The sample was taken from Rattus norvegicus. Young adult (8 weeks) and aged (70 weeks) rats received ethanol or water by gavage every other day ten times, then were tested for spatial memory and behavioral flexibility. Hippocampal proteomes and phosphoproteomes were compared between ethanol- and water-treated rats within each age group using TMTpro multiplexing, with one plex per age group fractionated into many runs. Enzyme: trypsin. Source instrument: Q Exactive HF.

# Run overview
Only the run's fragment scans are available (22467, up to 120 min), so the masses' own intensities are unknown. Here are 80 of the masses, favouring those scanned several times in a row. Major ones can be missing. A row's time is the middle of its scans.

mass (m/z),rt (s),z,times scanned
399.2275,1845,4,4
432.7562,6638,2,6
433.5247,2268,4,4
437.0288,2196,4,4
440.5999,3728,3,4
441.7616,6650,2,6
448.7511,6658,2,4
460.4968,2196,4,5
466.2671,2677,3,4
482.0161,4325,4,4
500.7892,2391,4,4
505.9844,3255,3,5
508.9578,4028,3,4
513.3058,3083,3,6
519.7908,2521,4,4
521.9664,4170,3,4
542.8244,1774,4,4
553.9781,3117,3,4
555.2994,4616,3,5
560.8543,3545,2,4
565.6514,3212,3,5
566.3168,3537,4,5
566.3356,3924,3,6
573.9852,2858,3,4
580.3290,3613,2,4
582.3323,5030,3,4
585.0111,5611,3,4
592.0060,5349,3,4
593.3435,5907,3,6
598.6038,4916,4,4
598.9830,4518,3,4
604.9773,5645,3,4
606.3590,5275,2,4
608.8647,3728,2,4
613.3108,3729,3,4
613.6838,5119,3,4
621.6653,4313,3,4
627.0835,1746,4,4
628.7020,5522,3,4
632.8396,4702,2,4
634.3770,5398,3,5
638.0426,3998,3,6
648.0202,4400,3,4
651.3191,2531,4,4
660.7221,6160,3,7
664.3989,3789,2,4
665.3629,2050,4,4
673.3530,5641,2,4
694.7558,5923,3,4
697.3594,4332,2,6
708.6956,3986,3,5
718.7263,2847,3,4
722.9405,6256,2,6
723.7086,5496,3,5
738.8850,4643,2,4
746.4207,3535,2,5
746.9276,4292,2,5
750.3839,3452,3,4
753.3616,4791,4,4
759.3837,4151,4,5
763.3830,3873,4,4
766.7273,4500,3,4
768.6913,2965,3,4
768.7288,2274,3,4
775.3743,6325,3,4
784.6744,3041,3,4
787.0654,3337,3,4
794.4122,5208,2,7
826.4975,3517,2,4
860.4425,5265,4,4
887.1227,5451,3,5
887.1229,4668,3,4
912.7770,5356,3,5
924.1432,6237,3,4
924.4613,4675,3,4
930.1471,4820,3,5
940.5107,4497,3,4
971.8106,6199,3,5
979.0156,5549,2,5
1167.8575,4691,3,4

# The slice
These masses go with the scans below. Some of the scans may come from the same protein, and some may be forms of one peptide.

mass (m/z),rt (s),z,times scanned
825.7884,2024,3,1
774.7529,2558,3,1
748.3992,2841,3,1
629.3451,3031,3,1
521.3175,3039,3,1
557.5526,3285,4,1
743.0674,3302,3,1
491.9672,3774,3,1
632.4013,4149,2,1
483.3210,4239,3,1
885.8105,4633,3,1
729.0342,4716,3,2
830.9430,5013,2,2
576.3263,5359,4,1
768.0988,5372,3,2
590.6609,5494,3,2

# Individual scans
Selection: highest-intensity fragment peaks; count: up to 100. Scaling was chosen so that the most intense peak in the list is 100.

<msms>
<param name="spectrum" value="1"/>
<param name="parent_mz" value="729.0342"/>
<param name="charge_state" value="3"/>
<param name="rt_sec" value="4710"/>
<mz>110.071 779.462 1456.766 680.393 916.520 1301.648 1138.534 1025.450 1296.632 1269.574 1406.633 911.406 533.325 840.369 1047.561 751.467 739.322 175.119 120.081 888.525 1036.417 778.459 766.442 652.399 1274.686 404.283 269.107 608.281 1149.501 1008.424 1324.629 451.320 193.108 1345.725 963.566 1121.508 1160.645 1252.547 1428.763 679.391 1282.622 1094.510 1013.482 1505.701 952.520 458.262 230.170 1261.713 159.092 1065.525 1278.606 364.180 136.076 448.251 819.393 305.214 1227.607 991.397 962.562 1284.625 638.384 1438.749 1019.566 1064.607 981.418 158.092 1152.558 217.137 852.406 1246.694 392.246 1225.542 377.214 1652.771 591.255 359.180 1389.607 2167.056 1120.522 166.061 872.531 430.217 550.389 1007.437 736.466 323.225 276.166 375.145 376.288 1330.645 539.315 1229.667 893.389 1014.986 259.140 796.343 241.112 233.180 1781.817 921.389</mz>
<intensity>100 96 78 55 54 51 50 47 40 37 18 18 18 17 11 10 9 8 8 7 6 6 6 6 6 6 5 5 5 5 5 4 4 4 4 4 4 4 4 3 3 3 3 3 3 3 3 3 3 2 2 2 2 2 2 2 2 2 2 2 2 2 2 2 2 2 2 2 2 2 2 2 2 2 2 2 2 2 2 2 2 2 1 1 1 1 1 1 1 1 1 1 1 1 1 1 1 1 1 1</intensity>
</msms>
Marked peaks: 175.119 y1; 276.166 y2; 377.214 y3; 448.251 y4; 608.281 y5; 739.322 y6; 840.369 y7; 911.406 y8; 1025.450 y9; 1138.534 y10; 1269.574 y11; 1406.633 y12; 1505.701 y13; 1652.771 y14; 1781.817 y15; 404.283 b1; 533.325 b2; 680.393 b3; 779.462 b4; 916.520 b5; 1047.561 b6; 1160.645 b7; 1274.686 b8; 1345.725 b9; 158.092 y1-17; 259.140 y2-17; 591.255 y5-17; 893.389 y8-18; 1007.437 y9-18; 1008.424 y9-17; 1120.522 y10-18; 1121.508 y10-17; 1252.547 y11-17; 1389.607 y12-17; 1428.763 b10-18; 376.288 a1; 652.399 a3; 751.467 a4; 888.525 a5; 1019.566 a6; 1246.694 a8; 241.112 int HM-28; 269.107 int HM; 110.071 H immonium; 120.081 F immonium; 305.214 tag ion
ID: [TMTpro]-VEFVHMLNATMC[Carbamidomethyl]ATTR [secure]
From: Serine--tRNA ligase, cytoplasmic (Sars1, Q6P799)

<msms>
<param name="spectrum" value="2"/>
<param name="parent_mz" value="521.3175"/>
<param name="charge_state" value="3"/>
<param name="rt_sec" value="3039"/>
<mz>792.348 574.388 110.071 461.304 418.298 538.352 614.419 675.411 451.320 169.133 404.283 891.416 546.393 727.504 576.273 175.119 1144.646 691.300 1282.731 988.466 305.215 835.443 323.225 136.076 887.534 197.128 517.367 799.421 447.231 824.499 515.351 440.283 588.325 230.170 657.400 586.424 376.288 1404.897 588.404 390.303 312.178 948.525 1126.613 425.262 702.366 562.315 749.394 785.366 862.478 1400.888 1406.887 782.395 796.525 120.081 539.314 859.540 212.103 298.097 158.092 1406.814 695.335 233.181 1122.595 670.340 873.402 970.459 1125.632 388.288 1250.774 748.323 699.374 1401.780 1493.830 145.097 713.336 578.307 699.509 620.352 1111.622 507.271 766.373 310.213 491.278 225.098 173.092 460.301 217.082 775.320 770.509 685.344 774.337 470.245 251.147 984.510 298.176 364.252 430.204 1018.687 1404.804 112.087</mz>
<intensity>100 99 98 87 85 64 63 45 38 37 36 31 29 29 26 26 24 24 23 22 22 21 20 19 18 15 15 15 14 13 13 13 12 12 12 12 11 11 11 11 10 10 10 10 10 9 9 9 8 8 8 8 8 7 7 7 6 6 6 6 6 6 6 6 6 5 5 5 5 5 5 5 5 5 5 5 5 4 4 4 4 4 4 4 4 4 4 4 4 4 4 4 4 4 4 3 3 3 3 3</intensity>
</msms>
Marked peaks: 451.320 y1; 538.352 y2; 675.411 y3; 835.443 y4; 948.525 y5; 1144.646 y7; 418.298 b1; 515.351 b2; 614.419 b3; 727.504 b4; 887.534 b5; 1111.622 b7; 657.400 y3-18; 390.303 a1; 586.424 a3; 699.509 a4; 859.540 a5; 310.213 int PVL; 470.245 int PVLC[Carbamidomethyl]; 110.071 H immonium; 305.215 tag ion
ID: [TMTpro]-LPVLC[Carbamidomethyl]HSK[TMTpro] [secure]
From: Neuronal tyrosine-phosphorylated phosphoinositide-3-kinase adaptor 1 (Nyap1, D3ZDP7)

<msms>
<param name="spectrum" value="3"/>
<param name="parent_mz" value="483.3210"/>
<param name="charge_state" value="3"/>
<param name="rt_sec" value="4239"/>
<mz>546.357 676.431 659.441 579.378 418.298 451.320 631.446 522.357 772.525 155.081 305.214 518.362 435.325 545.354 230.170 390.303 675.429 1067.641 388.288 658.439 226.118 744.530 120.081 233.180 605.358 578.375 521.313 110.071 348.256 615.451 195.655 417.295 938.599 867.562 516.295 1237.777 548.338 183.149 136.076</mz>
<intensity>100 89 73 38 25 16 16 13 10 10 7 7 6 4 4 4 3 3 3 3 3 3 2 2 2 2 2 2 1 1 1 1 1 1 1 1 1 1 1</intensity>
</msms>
Marked peaks: 451.320 y1; 522.357 y2; 579.378 y3; 676.431 y4; 418.298 b1; 546.357 b2; 659.441 b3; 772.525 b4; 390.303 a1; 518.362 a2; 631.446 a3; 744.530 a4; 155.081 int PG; 226.118 int PGA; 305.214 tag ion
ID: [TMTpro]-LQIIPGAK[TMTpro] [secure]
From: DmX-like protein 1 (Dmxl1, A0A8I5ZU67)

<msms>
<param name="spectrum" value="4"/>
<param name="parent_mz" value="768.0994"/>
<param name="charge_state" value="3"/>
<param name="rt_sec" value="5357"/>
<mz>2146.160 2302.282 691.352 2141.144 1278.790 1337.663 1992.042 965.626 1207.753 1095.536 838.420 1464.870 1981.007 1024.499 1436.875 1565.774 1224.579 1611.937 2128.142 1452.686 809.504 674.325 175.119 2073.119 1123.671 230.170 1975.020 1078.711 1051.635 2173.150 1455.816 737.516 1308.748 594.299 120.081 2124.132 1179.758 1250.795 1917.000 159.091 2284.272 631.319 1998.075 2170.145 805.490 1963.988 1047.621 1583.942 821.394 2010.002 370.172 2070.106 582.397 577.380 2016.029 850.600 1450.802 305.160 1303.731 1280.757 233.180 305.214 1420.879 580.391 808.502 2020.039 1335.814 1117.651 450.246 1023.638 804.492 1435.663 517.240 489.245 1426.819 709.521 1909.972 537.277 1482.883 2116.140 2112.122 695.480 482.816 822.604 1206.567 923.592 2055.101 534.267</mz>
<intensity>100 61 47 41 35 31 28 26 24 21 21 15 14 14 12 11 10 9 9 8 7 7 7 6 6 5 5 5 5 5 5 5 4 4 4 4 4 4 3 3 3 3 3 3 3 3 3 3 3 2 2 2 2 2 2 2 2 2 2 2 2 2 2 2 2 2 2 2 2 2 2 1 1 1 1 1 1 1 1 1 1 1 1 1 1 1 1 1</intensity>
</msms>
Marked peaks: 175.119 y1; 450.246 y4; 537.277 y5; 594.299 y6; 691.352 y7; 838.420 y8; 1024.499 y9; 1095.536 y10; 1224.579 y11; 1337.663 y12; 1452.686 y13; 1565.774 y14; 737.516 b1; 850.600 b2; 965.626 b3; 1078.711 b4; 1207.753 b5; 1278.790 b6; 1464.870 b7; 1611.937 b8; 305.160 y2-17; 674.325 y7-17; 821.394 y8-17; 1206.567 y11-18; 1435.663 y13-17; 709.521 a1; 822.604 a2; 1179.758 a5; 1250.795 a6; 1436.875 a7; 1583.942 a8; 2302.282 p; 370.172 int PGSGA; 517.240 int PGSGAF; 120.081 F immonium; 159.091 W immonium; 305.214 tag ion
ID: [TMTpro]-K[TMTpro]LDLEAWFPGSGAFR [secure]
From: Serine--tRNA ligase, cytoplasmic (Sars1, Q6P799)

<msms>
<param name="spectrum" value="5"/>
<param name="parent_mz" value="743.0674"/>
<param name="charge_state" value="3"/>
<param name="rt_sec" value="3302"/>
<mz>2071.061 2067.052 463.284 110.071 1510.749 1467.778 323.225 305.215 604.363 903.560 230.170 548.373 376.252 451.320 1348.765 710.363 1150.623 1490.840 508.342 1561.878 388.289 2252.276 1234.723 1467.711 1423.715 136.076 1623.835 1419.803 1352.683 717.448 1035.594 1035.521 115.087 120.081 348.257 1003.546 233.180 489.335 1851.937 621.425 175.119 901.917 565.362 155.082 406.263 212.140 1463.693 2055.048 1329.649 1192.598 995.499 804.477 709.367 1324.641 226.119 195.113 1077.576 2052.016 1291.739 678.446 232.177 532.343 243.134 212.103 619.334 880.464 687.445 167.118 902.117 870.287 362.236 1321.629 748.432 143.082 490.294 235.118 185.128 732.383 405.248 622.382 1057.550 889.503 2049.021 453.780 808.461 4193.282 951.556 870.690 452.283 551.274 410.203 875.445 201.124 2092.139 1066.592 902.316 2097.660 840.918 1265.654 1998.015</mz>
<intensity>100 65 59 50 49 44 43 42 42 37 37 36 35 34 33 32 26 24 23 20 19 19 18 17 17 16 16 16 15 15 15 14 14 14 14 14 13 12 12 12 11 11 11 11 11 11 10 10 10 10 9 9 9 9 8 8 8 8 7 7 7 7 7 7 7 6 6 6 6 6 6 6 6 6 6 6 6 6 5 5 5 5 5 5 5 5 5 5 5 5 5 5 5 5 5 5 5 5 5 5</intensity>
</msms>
Marked peaks: 451.320 y1; 548.373 y2; 453.780 y5(2+); 1035.594 y6; 1150.623 y7; 1265.654 y8; 1352.683 y9; 1423.715 y10; 1510.749 y11; 1623.835 y12; 1851.937 y14; 376.252 b1; 489.335 b2; 604.363 b3; 717.448 b4; 804.477 b5; 1077.576 b8; 1192.598 b9; 687.445 y3-17; 348.257 a1; 305.215 tag ion
ID: [TMTpro]-ALDISASDDEMARPK[TMTpro] [secure]
From: Acylamino-acid-releasing enzyme (Apeh, P13676)

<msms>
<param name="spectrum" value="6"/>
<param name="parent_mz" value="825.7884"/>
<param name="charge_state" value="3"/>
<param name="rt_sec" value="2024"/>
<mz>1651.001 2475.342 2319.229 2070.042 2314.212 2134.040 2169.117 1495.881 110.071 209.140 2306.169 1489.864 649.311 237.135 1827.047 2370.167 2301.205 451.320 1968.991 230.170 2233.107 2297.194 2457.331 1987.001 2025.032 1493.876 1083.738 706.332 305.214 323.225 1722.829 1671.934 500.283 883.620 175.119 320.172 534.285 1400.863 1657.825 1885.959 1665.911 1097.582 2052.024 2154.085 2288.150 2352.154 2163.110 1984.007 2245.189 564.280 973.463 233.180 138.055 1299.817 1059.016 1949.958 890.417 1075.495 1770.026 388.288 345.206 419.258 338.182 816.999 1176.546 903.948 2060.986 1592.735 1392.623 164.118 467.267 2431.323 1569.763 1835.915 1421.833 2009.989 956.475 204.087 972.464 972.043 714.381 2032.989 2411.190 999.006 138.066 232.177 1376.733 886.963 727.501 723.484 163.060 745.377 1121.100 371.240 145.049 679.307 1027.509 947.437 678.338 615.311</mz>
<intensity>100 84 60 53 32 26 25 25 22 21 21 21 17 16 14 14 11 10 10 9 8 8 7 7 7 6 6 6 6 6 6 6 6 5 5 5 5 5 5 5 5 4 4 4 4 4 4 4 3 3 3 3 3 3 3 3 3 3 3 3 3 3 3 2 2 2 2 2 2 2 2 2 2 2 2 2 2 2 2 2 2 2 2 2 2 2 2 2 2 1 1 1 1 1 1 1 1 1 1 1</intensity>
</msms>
Marked peaks: 451.320 y1; 883.620 y2; 1083.738 y4; 1299.817 y6; 1400.863 y7; 1770.026 y11; 1827.047 y12; 419.258 b1; 534.285 b2; 649.311 b3; 706.332 b4; 890.417 b6; 947.437 b7; 1075.495 b8; 1176.546 b9; 1392.623 b11; 1592.735 b13; 2025.032 b14; 678.338 a4; 2475.342 p; 305.214 tag ion
ID: [TMTpro]-NDDGPSGQTSETVK[TMTpro]K[TMTpro] [probable]
From: SAFB-like transcription modulator (Sltm, A0A0G2K904)

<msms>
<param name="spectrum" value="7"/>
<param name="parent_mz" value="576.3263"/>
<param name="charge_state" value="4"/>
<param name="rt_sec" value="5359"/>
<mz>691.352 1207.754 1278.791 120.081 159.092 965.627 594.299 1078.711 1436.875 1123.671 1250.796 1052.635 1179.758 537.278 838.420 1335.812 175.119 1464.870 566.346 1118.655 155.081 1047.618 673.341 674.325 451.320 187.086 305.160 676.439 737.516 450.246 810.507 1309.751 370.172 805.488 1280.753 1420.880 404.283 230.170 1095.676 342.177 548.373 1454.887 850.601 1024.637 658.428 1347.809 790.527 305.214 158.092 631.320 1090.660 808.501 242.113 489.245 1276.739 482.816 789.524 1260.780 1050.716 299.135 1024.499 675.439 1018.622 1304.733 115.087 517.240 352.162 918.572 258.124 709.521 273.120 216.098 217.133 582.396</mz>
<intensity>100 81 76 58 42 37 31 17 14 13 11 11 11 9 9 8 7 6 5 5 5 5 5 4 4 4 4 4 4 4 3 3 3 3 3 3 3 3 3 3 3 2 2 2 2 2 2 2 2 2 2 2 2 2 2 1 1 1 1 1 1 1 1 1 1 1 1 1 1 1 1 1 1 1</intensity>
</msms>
Same neutral mass as scan 4, in a different charge state and at about the same time. Recurring here: scan 4's b7, y1, y4, y5, y6, y7, y8 and y9.
Marked peaks: 175.119 y1; 450.246 y4; 537.278 y5; 594.299 y6; 691.352 y7; 838.420 y8; 1024.499 y9; 737.516 b1; 850.601 b2; 965.627 b3; 1078.711 b4; 1207.754 b5; 1278.791 b6; 1464.870 b7; 158.092 y1-17; 305.160 y2-17; 673.341 y7-18; 674.325 y7-17; 1260.780 b6-18; 709.521 a1; 1050.716 a4; 1179.758 a5; 1250.796 a6; 1436.875 a7; 155.081 int PG; 216.098 int SGA; 242.113 int PGS; 258.124 int AW; 273.120 int GSGA; 299.135 int PGSG; 370.172 int PGSGA; 517.240 int PGSGAF; 120.081 F immonium; 159.092 W immonium; 305.214 tag ion
ID: [TMTpro]-K[TMTpro]LDLEAWFPGSGAFR [secure]
From: Serine--tRNA ligase, cytoplasmic (Sars1, Q6P799)

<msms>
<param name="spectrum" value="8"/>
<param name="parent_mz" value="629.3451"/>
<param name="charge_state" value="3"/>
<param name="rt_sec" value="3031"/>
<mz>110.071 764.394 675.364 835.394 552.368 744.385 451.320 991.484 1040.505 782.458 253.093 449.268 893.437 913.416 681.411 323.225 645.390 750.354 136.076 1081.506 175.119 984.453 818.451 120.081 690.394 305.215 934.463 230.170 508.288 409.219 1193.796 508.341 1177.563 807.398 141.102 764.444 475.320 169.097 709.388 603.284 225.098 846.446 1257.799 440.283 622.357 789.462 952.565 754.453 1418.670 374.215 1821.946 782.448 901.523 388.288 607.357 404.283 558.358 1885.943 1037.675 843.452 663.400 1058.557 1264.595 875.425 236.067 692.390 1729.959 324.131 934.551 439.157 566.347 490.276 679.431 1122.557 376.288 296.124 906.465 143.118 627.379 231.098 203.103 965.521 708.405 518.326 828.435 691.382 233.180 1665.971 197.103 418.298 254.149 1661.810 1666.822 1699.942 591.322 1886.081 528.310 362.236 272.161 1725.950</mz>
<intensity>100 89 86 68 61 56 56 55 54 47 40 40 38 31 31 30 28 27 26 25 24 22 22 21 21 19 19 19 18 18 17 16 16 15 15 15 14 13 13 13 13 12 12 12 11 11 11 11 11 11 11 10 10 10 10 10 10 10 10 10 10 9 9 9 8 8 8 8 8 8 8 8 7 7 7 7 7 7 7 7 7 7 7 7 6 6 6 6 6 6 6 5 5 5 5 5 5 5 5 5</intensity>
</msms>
Marked peaks: 451.320 y1; 552.368 y2; 681.411 y3; 782.458 y4; 952.565 y6; 362.236 b1; 449.268 b2; 675.364 b4; 835.394 b5; 934.463 b6; 991.484 b7; 663.400 y3-18; 764.444 y4-18; 934.551 y6-18; 528.310 b3-18; 518.326 a3; 807.398 a5; 906.465 a6; 254.149 int GLT-18; 272.161 int GLT; 305.215 tag ion
ID: [TMTpro]-GSPEC[Carbamidomethyl]VGLTETK[TMTpro] [secure]
From: Stromal interaction molecule 2 (Stim2, A0A8I6A6S4)
Likely also present: [TMTpro]-VAM[Oxidation]SHFEPSEYIR/3 at m/z 629.32, with 175.119 y1; 475.320 b2; 622.357 b3; 709.388 b4; 764.394 y6; 846.446 b5; 893.437 y7; 1040.505 y8; 1122.557 b7; 1177.563 y9; 1264.595 y10

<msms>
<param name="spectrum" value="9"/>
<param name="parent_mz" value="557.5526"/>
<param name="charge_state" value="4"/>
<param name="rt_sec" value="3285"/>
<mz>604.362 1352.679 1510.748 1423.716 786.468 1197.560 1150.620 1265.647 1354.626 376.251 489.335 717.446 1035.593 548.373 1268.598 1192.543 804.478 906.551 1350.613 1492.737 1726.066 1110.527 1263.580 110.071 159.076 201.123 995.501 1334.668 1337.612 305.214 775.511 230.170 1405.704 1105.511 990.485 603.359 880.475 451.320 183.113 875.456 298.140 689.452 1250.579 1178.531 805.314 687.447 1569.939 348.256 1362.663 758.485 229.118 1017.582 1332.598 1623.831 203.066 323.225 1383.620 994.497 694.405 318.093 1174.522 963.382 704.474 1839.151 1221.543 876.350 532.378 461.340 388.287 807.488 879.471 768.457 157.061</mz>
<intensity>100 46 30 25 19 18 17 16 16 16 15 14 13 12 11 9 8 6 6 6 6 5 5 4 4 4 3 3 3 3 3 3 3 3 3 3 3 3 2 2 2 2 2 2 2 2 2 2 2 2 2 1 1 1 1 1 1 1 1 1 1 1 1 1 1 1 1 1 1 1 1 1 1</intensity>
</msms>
Same neutral mass as scan 5, in a different charge state and at about the same time. The peaks in common include that scan's y2, y6, y7, y8, y9, y10, y11 and y12.
Marked peaks: 451.320 y1; 548.373 y2; 704.474 y3; 775.511 y4; 906.551 y5; 1035.593 y6; 1150.620 y7; 1265.647 y8; 1352.679 y9; 1423.716 y10; 1510.748 y11; 1623.831 y12; 376.251 b1; 489.335 b2; 604.362 b3; 717.446 b4; 804.478 b5; 687.447 y3-17; 758.485 y4-17; 1017.582 y6-18; 1334.668 y9-18; 1405.704 y10-18; 1492.737 y11-18; 786.468 b5-18; 348.256 a1; 461.340 a2; 689.452 a4; 159.076 int SA; 183.113 int IS-18; 201.123 int IS; 203.066 int SD; 229.118 int LD; 318.093 int SDD; 305.214 tag ion
ID: [TMTpro]-ALDISASDDEMARPK[TMTpro] [secure]
From: Acylamino-acid-releasing enzyme (Apeh, P13676)

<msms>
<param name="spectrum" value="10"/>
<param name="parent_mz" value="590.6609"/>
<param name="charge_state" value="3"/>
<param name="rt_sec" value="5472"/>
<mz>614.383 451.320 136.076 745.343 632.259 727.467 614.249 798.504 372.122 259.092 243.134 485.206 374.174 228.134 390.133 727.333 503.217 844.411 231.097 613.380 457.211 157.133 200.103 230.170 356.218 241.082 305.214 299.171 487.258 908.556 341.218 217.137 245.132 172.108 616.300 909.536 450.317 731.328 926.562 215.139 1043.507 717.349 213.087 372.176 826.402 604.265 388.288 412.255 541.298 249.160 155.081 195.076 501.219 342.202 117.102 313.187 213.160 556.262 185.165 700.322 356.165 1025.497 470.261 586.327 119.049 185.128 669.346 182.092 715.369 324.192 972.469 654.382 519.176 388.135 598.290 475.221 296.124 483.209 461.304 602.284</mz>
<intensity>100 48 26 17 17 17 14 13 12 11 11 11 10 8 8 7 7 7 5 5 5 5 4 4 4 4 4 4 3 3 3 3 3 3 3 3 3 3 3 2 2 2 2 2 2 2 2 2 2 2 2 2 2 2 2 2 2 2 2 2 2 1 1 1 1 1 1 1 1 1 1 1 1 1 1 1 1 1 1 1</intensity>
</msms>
Marked peaks: 451.320 y1; 614.383 y2; 727.467 y3; 798.504 y4; 926.562 y5; 259.092 b2; 390.133 b3; 503.217 b4; 632.259 b5; 745.343 b6; 844.411 b7; 972.469 b8; 1043.507 b9; 909.536 y5-17; 241.082 b2-18; 372.122 b3-18; 485.206 b4-18; 614.249 b5-18; 727.333 b6-18; 826.402 b7-18; 1025.497 b9-18; 231.097 a2; 475.221 a4; 604.265 a5; 717.349 a6; 157.133 int AI-28; 172.108 int QA-28; 185.128 int AI; 185.165 int IV-28; 200.103 int QA; 213.160 int IV; 215.139 int LE-28; 217.137 int ML-28; 228.134 int VQ; 243.134 int LE; 245.132 int ML; 299.171 int VQA; 313.187 int QAI; 324.192 int EIV-18; 341.218 int IVQ; 342.202 int EIV; 356.165 int EML-18; 356.218 int LEI; 374.174 int EML; 412.255 int IVQA; 470.261 int EIVQ; 487.258 int MLEI; 136.076 Y immonium; 305.214 tag ion
ID: EEMLEIVQAIYK[TMTpro] [secure]
From: Neuron-specific calcium-binding protein hippocalcin (Hpca, P84076)

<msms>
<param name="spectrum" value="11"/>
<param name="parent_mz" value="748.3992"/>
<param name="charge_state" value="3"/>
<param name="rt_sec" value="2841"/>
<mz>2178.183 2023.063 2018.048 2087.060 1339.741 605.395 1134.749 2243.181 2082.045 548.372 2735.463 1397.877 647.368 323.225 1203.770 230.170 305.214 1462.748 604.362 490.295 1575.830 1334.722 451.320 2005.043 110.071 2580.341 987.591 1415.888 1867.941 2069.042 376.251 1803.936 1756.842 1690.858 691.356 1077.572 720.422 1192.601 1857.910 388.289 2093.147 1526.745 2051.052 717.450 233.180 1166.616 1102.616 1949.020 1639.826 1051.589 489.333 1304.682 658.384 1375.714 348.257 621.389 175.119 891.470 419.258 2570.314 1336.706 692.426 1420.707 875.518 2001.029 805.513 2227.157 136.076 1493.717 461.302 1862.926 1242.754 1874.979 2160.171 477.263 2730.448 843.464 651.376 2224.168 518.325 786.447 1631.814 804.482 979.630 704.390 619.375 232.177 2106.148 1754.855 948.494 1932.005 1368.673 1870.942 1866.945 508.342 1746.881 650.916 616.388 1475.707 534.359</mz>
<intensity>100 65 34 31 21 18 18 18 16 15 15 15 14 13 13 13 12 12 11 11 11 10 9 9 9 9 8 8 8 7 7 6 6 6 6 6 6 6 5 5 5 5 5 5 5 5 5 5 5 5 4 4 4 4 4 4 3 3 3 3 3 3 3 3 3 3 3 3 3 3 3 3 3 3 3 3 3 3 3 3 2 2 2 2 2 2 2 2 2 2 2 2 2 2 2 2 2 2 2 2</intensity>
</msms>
Relative to scan 9, this peptide measures about 15.99 Da heavier. Recurring here: scan 9's b1, b2, b3, b4, b5, y1 and y2. Moved by the same mass: scan 9's y6 to 1051.589, y7 to 1166.616, y9 to 1368.673, y11 to 1526.745, y12 to 1639.826.
Marked peaks: 451.320 y1; 548.372 y2; 1051.589 y6; 1166.616 y7; 1368.673 y9; 1526.745 y11; 1639.826 y12; 1754.855 y13; 1867.941 y14; 376.251 b1; 489.333 b2; 604.362 b3; 717.450 b4; 804.482 b5; 875.518 b6; 1077.572 b8; 1192.601 b9; 987.591 y6-64; 1102.616 y7-64; 1304.682 y9-64; 1375.714 y10-64; 1462.748 y11-64; 1575.830 y12-64; 1690.858 y13-64; 1803.936 y14-64; 1631.814 b13-64; 348.257 a1; 2243.181 p; 305.214 tag ion
ID: [TMTpro]-ALDISASDDEM[Oxidation]ARPK[TMTpro] [probable]
From: Acylamino-acid-releasing enzyme (Apeh, P13676)

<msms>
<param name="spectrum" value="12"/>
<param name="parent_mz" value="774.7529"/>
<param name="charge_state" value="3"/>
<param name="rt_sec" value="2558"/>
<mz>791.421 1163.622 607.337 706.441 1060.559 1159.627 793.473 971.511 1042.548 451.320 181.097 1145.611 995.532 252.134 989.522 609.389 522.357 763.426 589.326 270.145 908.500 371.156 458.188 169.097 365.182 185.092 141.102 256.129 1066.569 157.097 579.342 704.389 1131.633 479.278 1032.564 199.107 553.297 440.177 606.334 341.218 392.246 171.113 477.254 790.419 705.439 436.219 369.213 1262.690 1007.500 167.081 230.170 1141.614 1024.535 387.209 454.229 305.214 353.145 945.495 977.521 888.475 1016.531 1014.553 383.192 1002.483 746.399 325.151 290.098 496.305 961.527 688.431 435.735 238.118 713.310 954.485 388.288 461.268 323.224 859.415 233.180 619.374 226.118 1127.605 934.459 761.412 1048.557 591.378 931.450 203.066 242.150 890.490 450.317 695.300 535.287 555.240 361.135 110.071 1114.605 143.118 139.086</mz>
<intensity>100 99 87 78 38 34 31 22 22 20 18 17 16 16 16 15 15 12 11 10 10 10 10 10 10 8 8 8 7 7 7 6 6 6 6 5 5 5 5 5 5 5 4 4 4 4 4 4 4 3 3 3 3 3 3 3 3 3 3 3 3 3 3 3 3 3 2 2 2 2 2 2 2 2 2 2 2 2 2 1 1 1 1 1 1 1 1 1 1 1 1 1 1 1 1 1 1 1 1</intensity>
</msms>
Marked peaks: 451.320 y1; 522.357 y2; 609.389 y3; 706.441 y4; 793.473 y5; 908.500 y6; 995.532 y7; 1066.569 y8; 1163.622 y9; 1262.690 y10; 392.246 b1; 479.278 b2; 607.337 b3; 704.389 b4; 791.421 b5; 888.475 b6; 989.522 b7; 1060.559 b8; 1159.627 b9; 591.378 y3-18; 688.431 y4-18; 890.490 y6-18; 977.521 y7-18; 1048.557 y8-18; 1145.611 y9-18; 461.268 b2-18; 589.326 b3-18; 971.511 b7-18; 1042.548 b8-18; 1141.614 b9-18; 579.342 a3; 763.426 a5; 961.527 a7; 1032.564 a8; 1131.633 a9; 141.102 int PA-28; 143.118 int AV-28; 157.097 int PS-28; 167.081 int PS-18; 169.097 int PA; 171.113 int AV; 181.097 int PT-18; 185.092 int PS; 199.107 int PT; 203.066 int SD; 226.118 int QP; 238.118 int PAS-18; 252.134 int PTA-18; 256.129 int PAS; 270.145 int PTA; 290.098 int SDS; 361.135 int ASDS; 369.213 int PTAV; 371.156 int PASD; 383.192 int PSPT; 454.229 int PSPTA; 458.188 int PASDS; 553.297 int PSPTAV; 555.240 int PASDSP; 305.214 tag ion
ID: [TMTpro]-SSQPSPTAVPASDSPSAK[TMTpro] [secure]
From: MAP7 domain-containing protein 1 (Map7d1, A0A8I5ZM56)

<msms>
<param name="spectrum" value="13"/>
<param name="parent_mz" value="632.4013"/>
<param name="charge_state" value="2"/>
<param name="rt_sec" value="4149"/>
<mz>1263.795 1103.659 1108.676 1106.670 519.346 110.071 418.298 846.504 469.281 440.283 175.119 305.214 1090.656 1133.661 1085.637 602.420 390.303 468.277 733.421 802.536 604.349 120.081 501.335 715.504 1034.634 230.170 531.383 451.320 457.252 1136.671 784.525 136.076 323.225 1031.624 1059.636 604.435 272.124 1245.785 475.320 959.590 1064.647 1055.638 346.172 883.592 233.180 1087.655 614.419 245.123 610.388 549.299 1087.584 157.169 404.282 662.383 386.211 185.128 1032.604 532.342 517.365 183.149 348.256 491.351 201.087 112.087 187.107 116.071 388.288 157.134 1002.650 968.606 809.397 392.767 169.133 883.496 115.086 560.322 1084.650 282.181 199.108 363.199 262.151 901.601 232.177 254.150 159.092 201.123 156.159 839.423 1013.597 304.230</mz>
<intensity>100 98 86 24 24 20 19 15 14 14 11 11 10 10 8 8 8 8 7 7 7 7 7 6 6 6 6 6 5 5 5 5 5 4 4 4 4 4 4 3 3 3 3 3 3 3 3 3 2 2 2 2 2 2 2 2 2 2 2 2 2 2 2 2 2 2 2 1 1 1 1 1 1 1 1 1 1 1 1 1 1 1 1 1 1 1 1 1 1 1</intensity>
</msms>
Marked peaks: 175.119 y1; 262.151 y2; 363.199 y3; 549.299 y5; 662.383 y6; 733.421 y7; 846.504 y8; 418.298 b1; 531.383 b2; 602.420 b3; 715.504 b4; 802.536 b5; 901.601 b6; 1002.650 b7; 245.123 y2-17; 346.172 y3-17; 784.525 b5-18; 883.592 b6-18; 390.303 a1; 1263.795 p; 112.087 R-17 immonium; 305.214 tag ion
ID: [TMTpro]-IIALSVTSR [secure]
From: Neuron-specific calcium-binding protein hippocalcin (Hpca, P84076) (or a close relative)

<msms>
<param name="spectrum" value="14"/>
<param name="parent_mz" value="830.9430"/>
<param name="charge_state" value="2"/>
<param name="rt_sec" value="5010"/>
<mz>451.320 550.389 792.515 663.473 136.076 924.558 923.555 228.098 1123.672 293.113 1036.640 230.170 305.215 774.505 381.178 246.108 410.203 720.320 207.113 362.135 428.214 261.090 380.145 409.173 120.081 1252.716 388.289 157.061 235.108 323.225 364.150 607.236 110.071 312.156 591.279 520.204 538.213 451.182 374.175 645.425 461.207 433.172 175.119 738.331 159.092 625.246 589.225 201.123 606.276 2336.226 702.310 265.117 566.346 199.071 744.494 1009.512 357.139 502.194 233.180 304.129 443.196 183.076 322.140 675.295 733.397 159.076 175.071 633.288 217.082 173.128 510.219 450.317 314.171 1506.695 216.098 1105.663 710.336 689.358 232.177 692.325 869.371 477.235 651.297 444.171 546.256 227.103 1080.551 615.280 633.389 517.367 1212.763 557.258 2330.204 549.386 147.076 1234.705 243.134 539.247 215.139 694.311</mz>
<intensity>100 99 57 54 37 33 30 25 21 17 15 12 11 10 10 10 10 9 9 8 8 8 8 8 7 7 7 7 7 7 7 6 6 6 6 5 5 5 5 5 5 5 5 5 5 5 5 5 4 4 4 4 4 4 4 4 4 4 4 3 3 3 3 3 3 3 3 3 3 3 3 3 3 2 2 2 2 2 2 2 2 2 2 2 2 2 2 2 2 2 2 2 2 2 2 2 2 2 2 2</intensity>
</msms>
Marked peaks: 451.320 y1; 550.389 y2; 663.473 y3; 792.515 y4; 923.555 y5; 1036.640 y6; 1123.672 y7; 1252.716 y8; 175.071 b2; 246.108 b3; 409.173 b4; 538.213 b5; 625.246 b6; 738.331 b7; 869.371 b8; 774.505 y4-18; 1105.663 y7-18; 1234.705 y8-18; 157.061 b2-18; 228.098 b3-18; 520.204 b5-18; 607.236 b6-18; 720.320 b7-18; 147.076 a2; 381.178 a4; 510.219 a5; 710.336 a7; 159.076 int SA; 173.128 int SL-28; 199.071 int ES-18; 201.123 int SL; 207.113 int AY-28; 215.139 int EI-28; 217.082 int ES; 235.108 int AY; 243.134 int EI; 261.090 int ME; 265.117 int YE-28; 293.113 int YE; 304.129 int SAY-18; 322.140 int SAY; 362.135 int YES-18; 364.150 int AYE; 374.175 int LME; 380.145 int YES; 451.182 int SAYE; 461.207 int ESLM; 136.076 Y immonium; 305.215 tag ion; 924.558 y5 isotope
ID: SSAYESLMEIVK[TMTpro] [secure]
From: Importin subunit beta-1 (Kpnb1, P52296)

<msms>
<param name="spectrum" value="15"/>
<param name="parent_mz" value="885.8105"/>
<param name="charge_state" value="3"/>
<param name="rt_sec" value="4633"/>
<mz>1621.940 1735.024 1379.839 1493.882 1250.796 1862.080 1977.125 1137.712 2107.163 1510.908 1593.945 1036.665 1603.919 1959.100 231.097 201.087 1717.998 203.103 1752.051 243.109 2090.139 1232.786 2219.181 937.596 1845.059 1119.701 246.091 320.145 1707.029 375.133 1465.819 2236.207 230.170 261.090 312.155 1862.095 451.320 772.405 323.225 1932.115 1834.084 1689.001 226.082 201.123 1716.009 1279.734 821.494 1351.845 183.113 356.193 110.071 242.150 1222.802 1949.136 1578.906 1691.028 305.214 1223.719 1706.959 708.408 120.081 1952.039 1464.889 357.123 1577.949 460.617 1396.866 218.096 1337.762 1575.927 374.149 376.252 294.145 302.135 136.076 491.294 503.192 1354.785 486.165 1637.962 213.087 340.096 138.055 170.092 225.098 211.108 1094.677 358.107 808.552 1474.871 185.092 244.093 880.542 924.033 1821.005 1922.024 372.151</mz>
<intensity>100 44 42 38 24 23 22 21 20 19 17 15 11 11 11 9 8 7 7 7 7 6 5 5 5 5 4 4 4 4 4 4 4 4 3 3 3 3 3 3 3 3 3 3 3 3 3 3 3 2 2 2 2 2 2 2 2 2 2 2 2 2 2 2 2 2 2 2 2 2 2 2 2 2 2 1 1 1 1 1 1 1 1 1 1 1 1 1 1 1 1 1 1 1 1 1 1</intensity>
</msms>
Marked peaks: 320.145 y3; 376.252 b1; 808.552 b2; 937.596 b3; 1036.665 b4; 1137.712 b5; 1250.796 b6; 1379.839 b7; 1493.882 b8; 1621.940 b9; 1735.024 b10; 1977.125 b12; 201.087 y2-18; 302.135 y3-18; 1119.701 b5-18; 1232.786 b6-18; 1603.919 b9-18; 1717.998 b10-17; 1845.059 b11-18; 1959.100 b12-18; 2090.139 b13-18; 2219.181 b14-18; 1222.802 a6; 1351.845 a7; 1593.945 a9; 1707.029 a10; 1949.136 a12; 183.113 int VT-18; 201.123 int VT; 203.103 int TE-28; 213.087 int TE-18; 218.096 int NM-28; 226.082 int EN-18; 231.097 int TE; 242.150 int QL; 243.109 int NQ; 244.093 int EN; 246.091 int NM; 261.090 int ME; 356.193 int NQL; 357.123 int NME-18; 372.151 int ENQ; 374.149 int QNM; 375.133 int NME; 503.192 int QNME; 305.214 tag ion
ID: [TMTpro]-AK[TMTpro]EVTLENQLQNMEVTEA [secure]
From: Serine--tRNA ligase, cytoplasmic (Sars1, Q6P799)

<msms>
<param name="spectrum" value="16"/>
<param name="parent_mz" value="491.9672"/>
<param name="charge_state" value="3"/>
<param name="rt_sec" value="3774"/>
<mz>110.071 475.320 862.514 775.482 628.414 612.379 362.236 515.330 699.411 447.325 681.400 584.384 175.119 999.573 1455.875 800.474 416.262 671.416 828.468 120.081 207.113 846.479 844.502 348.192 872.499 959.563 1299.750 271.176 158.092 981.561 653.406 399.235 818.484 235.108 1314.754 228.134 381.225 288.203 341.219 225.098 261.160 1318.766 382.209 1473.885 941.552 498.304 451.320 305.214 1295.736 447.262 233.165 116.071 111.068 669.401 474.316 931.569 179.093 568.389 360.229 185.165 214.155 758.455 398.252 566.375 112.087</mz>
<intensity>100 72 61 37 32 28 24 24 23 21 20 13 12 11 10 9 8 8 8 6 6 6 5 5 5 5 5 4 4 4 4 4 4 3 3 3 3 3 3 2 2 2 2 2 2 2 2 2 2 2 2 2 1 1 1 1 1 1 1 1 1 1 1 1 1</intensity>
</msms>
Marked peaks: 175.119 y1; 288.203 y2; 416.262 y3; 515.330 y4; 628.414 y5; 775.482 y6; 862.514 y7; 999.573 y8; 362.236 b1; 475.320 b2; 612.379 b3; 699.411 b4; 846.479 b5; 959.563 b6; 158.092 y1-17; 271.176 y2-17; 398.252 y3-18; 399.235 y3-17; 498.304 y4-17; 758.455 y6-17; 844.502 y7-18; 981.561 y8-18; 681.400 b4-18; 828.468 b5-18; 941.552 b6-18; 447.325 a2; 584.384 a3; 671.416 a4; 818.484 a5; 931.569 a6; 1473.885 p; 207.113 int SF-28; 225.098 int HS; 228.134 int VQ; 233.165 int FL-28; 235.108 int SF; 261.160 int FL; 341.219 int LVQ; 348.192 int SFL; 360.229 int FLV; 447.262 int SFLV; 110.071 H immonium; 112.087 R-17 immonium; 120.081 F immonium; 305.214 tag ion
ID: [TMTpro]-GLHSFLVQIR [secure]
From: Peroxisomal acyl-coenzyme A oxidase 3 (Acox3, Q63448)

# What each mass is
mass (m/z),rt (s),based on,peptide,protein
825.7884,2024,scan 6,[TMTpro]-NDDGPSGQTSETVK[TMTpro]K[TMTpro],Sltm
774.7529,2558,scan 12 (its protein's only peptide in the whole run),[TMTpro]-SSQPSPTAVPASDSPSAK[TMTpro],Map7d1 (rests on one peptide)
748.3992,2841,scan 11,[TMTpro]-ALDISASDDEM[Oxidation]ARPK[TMTpro],Apeh
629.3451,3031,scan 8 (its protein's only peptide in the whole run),[TMTpro]-GSPEC[Carbamidomethyl]VGLTETK[TMTpro],Stim2 (rests on one peptide)
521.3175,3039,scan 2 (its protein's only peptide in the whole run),[TMTpro]-LPVLC[Carbamidomethyl]HSK[TMTpro],Nyap1 (rests on one peptide)
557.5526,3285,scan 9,[TMTpro]-ALDISASDDEMARPK[TMTpro],Apeh
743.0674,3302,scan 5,[TMTpro]-ALDISASDDEMARPK[TMTpro],Apeh
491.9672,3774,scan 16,[TMTpro]-GLHSFLVQIR,Acox3
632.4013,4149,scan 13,[TMTpro]-IIALSVTSR,Hpca (or a close relative)
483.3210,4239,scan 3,[TMTpro]-LQIIPGAK[TMTpro],Dmxl1
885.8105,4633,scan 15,[TMTpro]-AK[TMTpro]EVTLENQLQNMEVTEA,Sars1
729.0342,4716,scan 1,[TMTpro]-VEFVHMLNATMC[Carbamidomethyl]ATTR,Sars1
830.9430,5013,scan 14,SSAYESLMEIVK[TMTpro],Kpnb1
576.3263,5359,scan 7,[TMTpro]-K[TMTpro]LDLEAWFPGSGAFR,Sars1
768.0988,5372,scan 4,[TMTpro]-K[TMTpro]LDLEAWFPGSGAFR,Sars1
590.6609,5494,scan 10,EEMLEIVQAIYK[TMTpro],Hpca

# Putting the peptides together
- Scans 1, 4, 7 and 15: 3 peptides of Serine--tRNA ligase, cytoplasmic (Sars1, Q6P799). These scans cover residues 376-390, 420-435 and 495-512 of its 512 residues.
- Scans 10 and 13: 2 peptides of Neuron-specific calcium-binding protein hippocalcin (Hpca, P84076). These scans cover residues 86-94 and 119-130 of its 193 residues. 1 of the peptides could also come from a close relative.